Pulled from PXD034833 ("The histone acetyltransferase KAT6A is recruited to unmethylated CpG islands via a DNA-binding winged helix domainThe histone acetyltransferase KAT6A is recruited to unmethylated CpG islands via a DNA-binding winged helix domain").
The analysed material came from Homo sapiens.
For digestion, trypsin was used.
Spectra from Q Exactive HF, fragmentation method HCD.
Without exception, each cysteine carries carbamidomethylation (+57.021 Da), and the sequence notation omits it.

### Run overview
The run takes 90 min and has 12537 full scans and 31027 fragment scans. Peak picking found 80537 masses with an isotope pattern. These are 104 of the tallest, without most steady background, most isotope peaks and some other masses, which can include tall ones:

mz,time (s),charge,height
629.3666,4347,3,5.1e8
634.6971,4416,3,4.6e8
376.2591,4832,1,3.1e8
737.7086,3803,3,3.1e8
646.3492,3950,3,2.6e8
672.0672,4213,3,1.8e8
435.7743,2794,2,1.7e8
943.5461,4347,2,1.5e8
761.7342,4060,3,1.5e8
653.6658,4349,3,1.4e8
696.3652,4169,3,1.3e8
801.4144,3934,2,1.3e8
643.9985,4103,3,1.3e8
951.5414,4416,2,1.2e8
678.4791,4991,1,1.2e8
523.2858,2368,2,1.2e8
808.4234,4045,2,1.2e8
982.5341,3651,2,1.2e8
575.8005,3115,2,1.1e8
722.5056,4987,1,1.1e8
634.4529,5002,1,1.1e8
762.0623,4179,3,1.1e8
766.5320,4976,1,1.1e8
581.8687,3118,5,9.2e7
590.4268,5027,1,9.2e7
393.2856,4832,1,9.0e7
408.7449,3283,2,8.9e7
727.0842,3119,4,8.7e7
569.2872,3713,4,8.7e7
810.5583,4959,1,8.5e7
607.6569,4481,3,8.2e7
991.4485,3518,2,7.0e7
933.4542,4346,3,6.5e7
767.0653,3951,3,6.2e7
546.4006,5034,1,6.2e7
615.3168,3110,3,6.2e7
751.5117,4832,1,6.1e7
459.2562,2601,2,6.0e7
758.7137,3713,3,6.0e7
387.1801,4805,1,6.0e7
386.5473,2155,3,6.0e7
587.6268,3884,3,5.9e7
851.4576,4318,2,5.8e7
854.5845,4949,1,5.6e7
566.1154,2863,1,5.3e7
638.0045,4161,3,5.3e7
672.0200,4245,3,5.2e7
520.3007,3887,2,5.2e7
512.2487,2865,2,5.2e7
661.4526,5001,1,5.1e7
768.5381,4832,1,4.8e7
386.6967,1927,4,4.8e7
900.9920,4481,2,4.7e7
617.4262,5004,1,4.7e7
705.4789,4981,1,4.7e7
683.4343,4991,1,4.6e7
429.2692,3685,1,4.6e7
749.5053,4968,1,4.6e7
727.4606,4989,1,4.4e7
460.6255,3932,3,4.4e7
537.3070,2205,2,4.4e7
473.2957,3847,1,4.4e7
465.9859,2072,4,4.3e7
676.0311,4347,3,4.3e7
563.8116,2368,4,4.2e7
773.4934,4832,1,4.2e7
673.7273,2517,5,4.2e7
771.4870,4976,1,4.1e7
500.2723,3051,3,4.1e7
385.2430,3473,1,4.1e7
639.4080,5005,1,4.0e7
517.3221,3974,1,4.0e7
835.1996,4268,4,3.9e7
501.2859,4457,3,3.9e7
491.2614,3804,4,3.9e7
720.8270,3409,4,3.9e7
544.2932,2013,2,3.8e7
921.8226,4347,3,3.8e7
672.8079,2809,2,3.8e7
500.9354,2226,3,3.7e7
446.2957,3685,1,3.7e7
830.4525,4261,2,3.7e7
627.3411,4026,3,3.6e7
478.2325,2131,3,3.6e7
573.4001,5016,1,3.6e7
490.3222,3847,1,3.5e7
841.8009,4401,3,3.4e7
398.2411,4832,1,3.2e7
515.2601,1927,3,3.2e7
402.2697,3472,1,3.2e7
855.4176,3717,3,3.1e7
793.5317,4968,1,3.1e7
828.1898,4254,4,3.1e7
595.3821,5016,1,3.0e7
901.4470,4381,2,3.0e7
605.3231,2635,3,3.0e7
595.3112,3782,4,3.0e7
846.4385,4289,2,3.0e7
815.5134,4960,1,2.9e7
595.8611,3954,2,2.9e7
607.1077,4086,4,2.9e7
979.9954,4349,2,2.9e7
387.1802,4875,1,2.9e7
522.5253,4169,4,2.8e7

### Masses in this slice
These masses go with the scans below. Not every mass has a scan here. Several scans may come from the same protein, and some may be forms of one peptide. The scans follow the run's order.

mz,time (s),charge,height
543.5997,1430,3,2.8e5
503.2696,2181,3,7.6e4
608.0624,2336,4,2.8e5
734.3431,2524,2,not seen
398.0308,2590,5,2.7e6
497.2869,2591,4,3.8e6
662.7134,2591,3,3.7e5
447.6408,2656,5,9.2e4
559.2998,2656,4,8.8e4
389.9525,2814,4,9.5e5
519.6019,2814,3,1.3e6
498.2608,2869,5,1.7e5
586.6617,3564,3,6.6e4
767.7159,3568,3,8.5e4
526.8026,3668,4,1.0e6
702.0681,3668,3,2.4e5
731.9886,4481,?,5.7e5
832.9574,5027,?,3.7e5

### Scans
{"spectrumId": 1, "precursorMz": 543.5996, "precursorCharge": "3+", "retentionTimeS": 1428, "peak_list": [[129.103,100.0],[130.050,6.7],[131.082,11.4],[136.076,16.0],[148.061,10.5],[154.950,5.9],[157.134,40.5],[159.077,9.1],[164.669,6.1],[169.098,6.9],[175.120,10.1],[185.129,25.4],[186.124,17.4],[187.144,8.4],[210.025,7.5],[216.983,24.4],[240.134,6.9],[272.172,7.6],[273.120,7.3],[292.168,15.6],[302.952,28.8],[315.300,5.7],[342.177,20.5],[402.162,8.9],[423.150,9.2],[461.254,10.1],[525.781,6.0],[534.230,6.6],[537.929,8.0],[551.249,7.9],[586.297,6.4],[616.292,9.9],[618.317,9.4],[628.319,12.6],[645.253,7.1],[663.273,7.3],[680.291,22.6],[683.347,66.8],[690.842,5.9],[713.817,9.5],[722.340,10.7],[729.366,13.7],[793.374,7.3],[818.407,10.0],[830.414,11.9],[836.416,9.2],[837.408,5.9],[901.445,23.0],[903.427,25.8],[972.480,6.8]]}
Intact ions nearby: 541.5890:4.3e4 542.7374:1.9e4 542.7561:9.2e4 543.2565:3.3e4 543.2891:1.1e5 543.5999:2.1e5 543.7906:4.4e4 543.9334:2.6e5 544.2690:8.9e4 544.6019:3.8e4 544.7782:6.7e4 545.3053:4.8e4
Likeliest peptide: GKYKEETIEKM(ox)QE
Confidence: 99%
Alternative assignments: n/a
Peak labels:
* 148.06 = y(1)
* 423.15 = y(3)
* 551.25 = y(4)
* 680.29 = y(5)
* 793.37 = y(6)
* 722.34 = y(11)(2+)
* 186.12 = b(2)
* 836.42 = b(7)
* 130.05 = y(1)-H2O
* 534.23 = y(4)-NH3
* 616.29 = y(5)-CH4SO
* 663.27 = y(5)-NH3
* 713.82 = y(11)-NH3(2+)
* 169.10 = b(2)-NH3
* 818.41 = b(7)-H2O
* 537.93 = precursor-NH3(3+)
* 136.08 = imm Y
Likely co-fragmented peptide: IAATTGNGQPR, 2+, precursor 543.29. Ions: y(1) 175.12, b(2) 185.13, y(2) 272.17, y(6) 628.32, y(7) 729.37, y(8) 830.41, y(9) 901.45, y(10) 972.48

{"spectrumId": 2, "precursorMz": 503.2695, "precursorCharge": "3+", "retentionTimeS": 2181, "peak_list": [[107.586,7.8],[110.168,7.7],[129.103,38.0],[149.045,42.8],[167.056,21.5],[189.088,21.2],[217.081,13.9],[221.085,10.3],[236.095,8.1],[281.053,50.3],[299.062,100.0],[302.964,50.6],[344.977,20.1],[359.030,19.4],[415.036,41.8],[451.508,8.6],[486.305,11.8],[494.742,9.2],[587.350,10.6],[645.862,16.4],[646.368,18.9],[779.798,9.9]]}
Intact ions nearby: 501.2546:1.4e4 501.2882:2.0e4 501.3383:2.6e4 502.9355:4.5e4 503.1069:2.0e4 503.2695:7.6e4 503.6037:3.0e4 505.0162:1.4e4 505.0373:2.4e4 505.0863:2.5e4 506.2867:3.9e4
Likeliest peptide: SEGFKAGDKTLTPR isolated at M+1
Confidence: 60%
Alternative assignments: n/a
Peak labels:
* 486.31 = y(4)
* 587.35 = y(5)
* 645.86 = y(12)(2+)
* 217.08 = b(2)
* 189.09 = a(2)
* 646.37 = y(12)(2+) isotope

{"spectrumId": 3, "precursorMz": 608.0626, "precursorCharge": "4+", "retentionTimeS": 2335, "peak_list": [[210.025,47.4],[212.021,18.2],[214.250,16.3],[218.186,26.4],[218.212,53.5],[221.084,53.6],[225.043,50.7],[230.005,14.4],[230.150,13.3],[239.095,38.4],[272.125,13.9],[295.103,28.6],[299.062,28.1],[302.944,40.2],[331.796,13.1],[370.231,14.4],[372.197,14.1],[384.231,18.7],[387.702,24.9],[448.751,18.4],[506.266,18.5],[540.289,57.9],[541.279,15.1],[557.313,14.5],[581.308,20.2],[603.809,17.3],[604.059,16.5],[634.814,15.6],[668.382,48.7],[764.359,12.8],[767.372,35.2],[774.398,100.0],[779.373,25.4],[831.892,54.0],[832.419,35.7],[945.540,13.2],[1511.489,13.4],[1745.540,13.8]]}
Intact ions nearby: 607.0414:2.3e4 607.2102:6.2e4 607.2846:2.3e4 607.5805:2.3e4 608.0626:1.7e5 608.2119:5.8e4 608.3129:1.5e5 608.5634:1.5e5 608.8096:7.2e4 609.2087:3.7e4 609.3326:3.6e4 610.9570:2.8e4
Likeliest peptide: NRTPAKVEDAADSATKPENLSSK
Confidence: 90%
Alternative assignments: n/a
Peak labels:
* 774.40 = y(7)
* 387.70 = y(7)(2+)
* 581.31 = y(11)(2+)
* 767.37 = y(15)(2+)
* 831.89 = y(16)(2+)
* 372.20 = b(3)
* 540.29 = b(5)
* 668.38 = b(6)
* 384.23 = b(7)(2+)
* 448.75 = b(8)(2+)
* 506.27 = b(9)(2+)
* 634.81 = b(12)(2+)
* 603.81 = precursor-NH3(4+)
* 230.15 = internal TK
* 604.06 = precursor-NH3(4+) isotope

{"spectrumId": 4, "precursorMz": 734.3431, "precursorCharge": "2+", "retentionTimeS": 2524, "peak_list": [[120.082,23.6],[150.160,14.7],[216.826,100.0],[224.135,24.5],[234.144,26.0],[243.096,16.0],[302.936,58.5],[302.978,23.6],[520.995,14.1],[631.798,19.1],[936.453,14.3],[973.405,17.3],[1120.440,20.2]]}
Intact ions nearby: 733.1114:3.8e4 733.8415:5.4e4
Likeliest peptide: NKCEIPSEEFSK
Confidence: 60%
Alternative assignments: n/a
Peak labels:
* 234.14 = y(2)
* 936.45 = y(8)
* 120.08 = imm F

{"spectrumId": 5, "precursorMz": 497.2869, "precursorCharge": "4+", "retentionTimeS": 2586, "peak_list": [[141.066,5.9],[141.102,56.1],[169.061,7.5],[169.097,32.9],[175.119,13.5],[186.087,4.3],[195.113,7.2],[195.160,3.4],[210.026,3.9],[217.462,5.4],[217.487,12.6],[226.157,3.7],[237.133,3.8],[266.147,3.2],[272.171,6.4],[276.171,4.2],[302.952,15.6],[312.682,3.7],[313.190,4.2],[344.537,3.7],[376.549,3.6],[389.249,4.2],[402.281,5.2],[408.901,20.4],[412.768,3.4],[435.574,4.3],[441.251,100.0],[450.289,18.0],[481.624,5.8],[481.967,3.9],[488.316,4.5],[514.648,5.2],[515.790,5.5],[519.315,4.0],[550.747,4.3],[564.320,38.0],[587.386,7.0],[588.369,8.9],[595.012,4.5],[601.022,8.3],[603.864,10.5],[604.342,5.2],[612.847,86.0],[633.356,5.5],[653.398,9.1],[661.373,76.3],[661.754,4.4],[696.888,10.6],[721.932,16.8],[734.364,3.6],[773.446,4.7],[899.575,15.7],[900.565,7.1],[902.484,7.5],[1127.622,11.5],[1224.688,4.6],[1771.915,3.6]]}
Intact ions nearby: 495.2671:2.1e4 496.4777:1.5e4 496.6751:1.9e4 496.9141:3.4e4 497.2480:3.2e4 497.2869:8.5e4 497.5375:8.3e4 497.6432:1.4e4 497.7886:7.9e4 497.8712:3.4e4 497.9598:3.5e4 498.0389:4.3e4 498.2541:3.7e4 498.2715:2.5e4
Likeliest peptide: ANGTTVHVGIHPSKVVITR
Confidence: 99%
Alternative assignments: n/a
Peak labels:
* 175.12 = y(1)
* 276.17 = y(2)
* 389.25 = y(3)
* 488.32 = y(4)
* 587.39 = y(5)
* 899.58 = y(8)
* 450.29 = y(8)(2+)
* 603.86 = y(11)(2+)
* 653.40 = y(12)(2+)
* 721.93 = y(13)(2+)
* 481.62 = y(13)(3+)
* 514.65 = y(14)(3+)
* 601.02 = y(17)(3+)
* 186.09 = b(2)
* 169.06 = b(2)-NH3

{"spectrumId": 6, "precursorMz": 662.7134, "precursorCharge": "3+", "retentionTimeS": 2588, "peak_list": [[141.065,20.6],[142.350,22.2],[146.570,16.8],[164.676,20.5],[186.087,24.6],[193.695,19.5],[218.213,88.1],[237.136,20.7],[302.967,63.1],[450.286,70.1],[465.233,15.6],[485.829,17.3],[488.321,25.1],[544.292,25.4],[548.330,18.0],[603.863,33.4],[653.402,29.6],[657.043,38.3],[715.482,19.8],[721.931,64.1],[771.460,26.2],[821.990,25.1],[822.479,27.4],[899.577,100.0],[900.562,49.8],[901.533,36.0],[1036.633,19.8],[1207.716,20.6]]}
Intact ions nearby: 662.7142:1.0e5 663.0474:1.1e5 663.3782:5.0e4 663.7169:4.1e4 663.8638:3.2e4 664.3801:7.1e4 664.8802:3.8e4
The same neutral mass as scan 5, in a different charge state and at about the same time. Recurring here: that scan's b(2), y(4), y(8), y(8)(2+), y(11)(2+), y(12)(2+) and y(13)(2+).
Likeliest peptide: ANGTTVHVGIHPSKVVITR
Confidence: 99%
Alternative assignments: n/a
Peak labels:
* 488.32 = y(4)
* 715.48 = y(6)
* 899.58 = y(8)
* 450.29 = y(8)(2+)
* 1036.63 = y(9)
* 603.86 = y(11)(2+)
* 653.40 = y(12)(2+)
* 721.93 = y(13)(2+)
* 771.46 = y(14)(2+)
* 821.99 = y(15)(2+)
* 186.09 = b(2)
* 544.29 = b(11)(2+)
* 657.04 = precursor-NH3(3+)
* 237.14 = internal VH

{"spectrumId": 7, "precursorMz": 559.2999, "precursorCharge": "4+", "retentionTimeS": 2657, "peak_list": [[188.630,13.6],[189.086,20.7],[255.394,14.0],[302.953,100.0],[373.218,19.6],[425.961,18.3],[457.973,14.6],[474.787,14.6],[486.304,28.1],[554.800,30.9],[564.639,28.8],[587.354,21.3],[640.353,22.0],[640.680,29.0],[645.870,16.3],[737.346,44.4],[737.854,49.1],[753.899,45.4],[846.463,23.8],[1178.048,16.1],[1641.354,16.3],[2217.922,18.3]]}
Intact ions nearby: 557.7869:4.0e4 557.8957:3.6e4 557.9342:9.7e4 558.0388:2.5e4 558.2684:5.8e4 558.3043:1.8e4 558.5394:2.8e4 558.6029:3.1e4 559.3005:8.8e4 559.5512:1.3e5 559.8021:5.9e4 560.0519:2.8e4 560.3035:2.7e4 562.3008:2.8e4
Likeliest peptide: ESVNLGKSEGFKAGDKTLTPR
Confidence: 90%
Alternative assignments: n/a
Peak labels:
* 373.22 = y(3)
* 486.30 = y(4)
* 587.35 = y(5)
* 645.87 = y(12)(2+)
* 753.90 = y(14)(2+)
* 846.46 = y(16)(2+)
* 564.64 = y(16)(3+)
* 640.35 = y(18)(3+)
* 189.09 = a(2)
* 554.80 = precursor-H2O(4+)

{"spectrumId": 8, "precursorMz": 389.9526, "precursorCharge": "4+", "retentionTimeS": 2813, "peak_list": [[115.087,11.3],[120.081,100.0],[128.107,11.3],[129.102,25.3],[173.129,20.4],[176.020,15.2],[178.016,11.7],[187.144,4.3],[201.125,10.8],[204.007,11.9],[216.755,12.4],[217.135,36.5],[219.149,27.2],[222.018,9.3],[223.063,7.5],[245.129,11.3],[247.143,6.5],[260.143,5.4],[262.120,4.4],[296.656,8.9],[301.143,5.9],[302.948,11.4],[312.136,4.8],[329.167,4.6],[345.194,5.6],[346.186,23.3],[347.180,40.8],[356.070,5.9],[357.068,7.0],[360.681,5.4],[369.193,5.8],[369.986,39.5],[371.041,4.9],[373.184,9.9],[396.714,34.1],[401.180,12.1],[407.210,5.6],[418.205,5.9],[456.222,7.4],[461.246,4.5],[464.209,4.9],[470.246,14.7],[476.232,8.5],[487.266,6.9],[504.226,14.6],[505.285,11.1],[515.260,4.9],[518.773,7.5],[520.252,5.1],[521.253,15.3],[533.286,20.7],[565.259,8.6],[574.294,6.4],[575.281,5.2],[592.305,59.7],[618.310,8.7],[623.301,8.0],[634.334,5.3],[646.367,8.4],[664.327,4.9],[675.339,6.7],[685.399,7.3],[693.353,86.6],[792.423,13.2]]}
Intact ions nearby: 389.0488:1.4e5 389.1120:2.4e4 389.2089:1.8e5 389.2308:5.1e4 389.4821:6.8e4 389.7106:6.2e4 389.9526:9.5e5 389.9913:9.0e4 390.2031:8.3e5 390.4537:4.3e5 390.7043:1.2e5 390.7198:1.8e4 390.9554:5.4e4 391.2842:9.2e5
Likeliest peptide: MKFNPFVTSDRSK
Confidence: 99%
Alternative assignments: n/a
Peak labels:
* 592.31 = y(5)
* 296.66 = y(5)(2+)
* 693.35 = y(6)
* 347.18 = y(6)(2+)
* 792.42 = y(7)
* 396.71 = y(7)(2+)
* 470.25 = y(8)(2+)
* 518.77 = y(9)(2+)
* 346.19 = y(9)(3+)
* 260.14 = b(2)
* 407.21 = b(3)
* 521.25 = b(4)
* 618.31 = b(5)
* 129.10 = y(1)-H2O
* 487.27 = y(4)-H2O
* 574.29 = y(5)-H2O
* 575.28 = y(5)-NH3
* 675.34 = y(6)-H2O
* 461.25 = y(8)-H2O(2+)
* 504.23 = b(4)-NH3
* 301.14 = b(5)-NH3(2+)
* 173.13 = internal VT-CO
* 201.13 = internal VT
* 217.14 = internal PF-CO
* 219.15 = internal FV-CO
* 245.13 = internal PF
* 247.14 = internal FV
* 262.12 = internal FN
* 120.08 = imm F

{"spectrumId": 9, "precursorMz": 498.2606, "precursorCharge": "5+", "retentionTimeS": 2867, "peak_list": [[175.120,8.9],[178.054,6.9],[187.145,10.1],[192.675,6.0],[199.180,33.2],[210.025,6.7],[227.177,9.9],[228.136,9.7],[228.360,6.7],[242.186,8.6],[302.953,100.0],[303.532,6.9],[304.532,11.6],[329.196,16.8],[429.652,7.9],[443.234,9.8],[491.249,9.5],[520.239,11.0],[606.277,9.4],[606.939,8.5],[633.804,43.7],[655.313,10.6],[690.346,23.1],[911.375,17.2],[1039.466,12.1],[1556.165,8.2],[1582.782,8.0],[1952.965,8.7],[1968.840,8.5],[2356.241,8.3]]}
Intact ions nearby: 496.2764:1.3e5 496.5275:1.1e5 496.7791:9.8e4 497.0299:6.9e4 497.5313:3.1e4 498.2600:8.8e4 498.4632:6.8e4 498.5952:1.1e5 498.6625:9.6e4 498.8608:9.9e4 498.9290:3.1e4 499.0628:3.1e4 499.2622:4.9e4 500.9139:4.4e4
Likeliest peptide: none found

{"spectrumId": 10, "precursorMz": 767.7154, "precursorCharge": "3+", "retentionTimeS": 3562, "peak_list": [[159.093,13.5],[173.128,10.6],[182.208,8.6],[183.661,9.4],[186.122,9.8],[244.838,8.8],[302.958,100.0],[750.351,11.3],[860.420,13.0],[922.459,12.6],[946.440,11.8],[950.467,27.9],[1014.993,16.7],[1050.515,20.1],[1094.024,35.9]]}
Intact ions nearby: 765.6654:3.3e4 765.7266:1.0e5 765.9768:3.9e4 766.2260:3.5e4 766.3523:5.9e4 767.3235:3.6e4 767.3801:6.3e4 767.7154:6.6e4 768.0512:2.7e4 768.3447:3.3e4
Likeliest peptide: ISAEGGEQVERVVEGPAQAMSR isolated at M+1
Confidence: 60%
Alternative assignments: n/a
Peak labels:
* 946.44 = y(9)
* 950.47 = y(18)(2+)
* 1014.99 = y(19)(2+)
* 1050.52 = y(20)(2+)
* 1094.02 = y(21)(2+)
* 173.13 = a(2)

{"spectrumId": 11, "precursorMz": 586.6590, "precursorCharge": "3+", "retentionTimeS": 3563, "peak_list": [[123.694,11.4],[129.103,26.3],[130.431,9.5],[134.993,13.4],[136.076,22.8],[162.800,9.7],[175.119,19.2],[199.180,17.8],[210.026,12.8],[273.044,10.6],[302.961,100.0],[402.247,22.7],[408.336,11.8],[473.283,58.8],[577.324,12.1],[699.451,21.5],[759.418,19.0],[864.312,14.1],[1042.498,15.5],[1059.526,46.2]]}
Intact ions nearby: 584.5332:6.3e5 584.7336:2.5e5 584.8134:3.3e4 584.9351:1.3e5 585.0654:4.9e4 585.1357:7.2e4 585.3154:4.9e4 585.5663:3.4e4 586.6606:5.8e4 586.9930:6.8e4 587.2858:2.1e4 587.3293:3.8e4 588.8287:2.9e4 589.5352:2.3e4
Likeliest peptide: LQFRDVNGELIAVQR
Confidence: 90%
Alternative assignments: n/a
Peak labels:
* 175.12 = y(1)
* 402.25 = y(3)
* 473.28 = y(4)
* 699.45 = y(6)
* 759.42 = b(6)
* 1059.53 = b(9)
* 1042.50 = b(9)-NH3

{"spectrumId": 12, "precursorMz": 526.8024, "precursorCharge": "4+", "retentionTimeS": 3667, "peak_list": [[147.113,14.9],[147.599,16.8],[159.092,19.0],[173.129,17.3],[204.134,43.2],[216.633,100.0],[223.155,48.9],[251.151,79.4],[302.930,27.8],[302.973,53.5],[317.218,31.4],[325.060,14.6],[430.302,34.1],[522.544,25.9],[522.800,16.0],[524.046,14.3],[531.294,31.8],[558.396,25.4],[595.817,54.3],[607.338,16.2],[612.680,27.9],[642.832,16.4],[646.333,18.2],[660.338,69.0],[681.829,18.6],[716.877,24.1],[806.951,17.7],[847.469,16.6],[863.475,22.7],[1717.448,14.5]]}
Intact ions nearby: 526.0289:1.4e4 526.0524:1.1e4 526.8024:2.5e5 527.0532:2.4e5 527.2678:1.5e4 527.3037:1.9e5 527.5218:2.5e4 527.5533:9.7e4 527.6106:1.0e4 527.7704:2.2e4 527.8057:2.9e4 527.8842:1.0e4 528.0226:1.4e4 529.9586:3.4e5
Likeliest peptide: HLQLAIRNDEELNKLLGK
Confidence: 99%
Alternative assignments: n/a
Peak labels:
* 147.11 = y(1)
* 204.13 = y(2)
* 317.22 = y(3)
* 430.30 = y(4)
* 558.40 = y(5)
* 806.95 = y(14)(2+)
* 251.15 = b(2)
* 531.29 = b(9)(2+)
* 595.82 = b(10)(2+)
* 660.34 = b(11)(2+)
* 716.88 = b(12)(2+)
* 223.16 = a(2)
* 522.54 = precursor-NH3(4+)
* 522.80 = precursor-NH3(4+) isotope

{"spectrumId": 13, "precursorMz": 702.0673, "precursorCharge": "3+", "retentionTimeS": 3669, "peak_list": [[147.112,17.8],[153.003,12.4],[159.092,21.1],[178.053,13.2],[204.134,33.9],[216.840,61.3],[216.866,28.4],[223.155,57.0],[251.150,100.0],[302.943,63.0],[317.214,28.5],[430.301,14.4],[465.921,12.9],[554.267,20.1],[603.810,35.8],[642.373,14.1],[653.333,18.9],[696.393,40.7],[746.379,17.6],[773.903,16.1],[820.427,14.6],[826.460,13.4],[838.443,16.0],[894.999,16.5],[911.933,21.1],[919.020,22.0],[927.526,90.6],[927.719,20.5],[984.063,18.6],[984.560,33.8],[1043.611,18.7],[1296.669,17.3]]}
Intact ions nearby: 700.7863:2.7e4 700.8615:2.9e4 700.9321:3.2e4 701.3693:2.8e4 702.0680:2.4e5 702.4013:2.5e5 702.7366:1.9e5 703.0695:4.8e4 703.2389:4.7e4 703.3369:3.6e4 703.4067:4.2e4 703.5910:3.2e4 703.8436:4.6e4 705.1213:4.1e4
Same neutral mass as scan 12, at another charge and at about the same time. The peaks in common include scan 12's b(2), y(1), y(2), y(3) and y(4).
Likeliest peptide: HLQLAIRNDEELNKLLGK
Confidence: 90%
Alternative assignments: n/a
Peak labels:
* 147.11 = y(1)
* 204.13 = y(2)
* 317.21 = y(3)
* 430.30 = y(4)
* 1043.61 = y(9)
* 927.53 = y(16)(2+)
* 984.06 = y(17)(2+)
* 251.15 = b(2)
* 773.90 = b(13)(2+)
* 919.02 = y(16)-NH3(2+)
* 223.16 = a(2)
* 696.39 = precursor-NH3(3+)
* 984.56 = y(17)(2+) isotope

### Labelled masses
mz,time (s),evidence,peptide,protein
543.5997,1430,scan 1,GKYKEETIEKM(ox)QE,RPL26
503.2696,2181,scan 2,SEGFKAGDKTLTPR isolated at M+1 (uncertain),"MKI67, if the peptide is right"
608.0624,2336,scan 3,NRTPAKVEDAADSATKPENLSSK,MKI67
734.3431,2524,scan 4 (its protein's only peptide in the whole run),NKCEIPSEEFSK (uncertain),"ASNSD1, if the peptide is right (rests on one peptide)"
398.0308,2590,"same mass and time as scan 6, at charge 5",ANGTTVHVGIHPSKVVITR,RPL26 (or a close relative)
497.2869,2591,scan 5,ANGTTVHVGIHPSKVVITR,RPL26 (or a close relative)
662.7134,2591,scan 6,ANGTTVHVGIHPSKVVITR,RPL26 (or a close relative)
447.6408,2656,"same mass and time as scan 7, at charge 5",ESVNLGKSEGFKAGDKTLTPR,MKI67
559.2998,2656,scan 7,ESVNLGKSEGFKAGDKTLTPR,MKI67
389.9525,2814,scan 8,MKFNPFVTSDRSK,RPL26 (or a close relative)
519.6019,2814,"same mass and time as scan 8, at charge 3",MKFNPFVTSDRSK,RPL26 (or a close relative)
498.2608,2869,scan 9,no label,-
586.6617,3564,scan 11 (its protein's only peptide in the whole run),LQFRDVNGELIAVQR,RAD50 (rests on one peptide)
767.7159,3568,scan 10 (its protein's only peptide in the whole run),ISAEGGEQVERVVEGPAQAMSR isolated at M+1 (uncertain),"APOL2, if the peptide is right (rests on one peptide)"
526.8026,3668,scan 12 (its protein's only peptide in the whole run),HLQLAIRNDEELNKLLGK,H2AC7 (or a close relative) (rests on one peptide)
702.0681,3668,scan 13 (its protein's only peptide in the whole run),HLQLAIRNDEELNKLLGK,H2AC7 (or a close relative) (rests on one peptide)
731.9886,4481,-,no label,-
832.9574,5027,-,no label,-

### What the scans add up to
- Scans 1, 5, 6 and 8: 3 peptides of Large ribosomal subunit protein uL24 (RPL26, P61254). These scans cover residues 1-13, 90-108 and 133-145 of its 145 residues. 2 of the peptides could also come from a close relative.
- Scans 3 and 7: 2 peptides of Proliferation marker protein Ki-67 (MKI67, P46013). These scans cover residues 373-393 and 399-421 of its 3256 residues. Scan 2 may belong here too.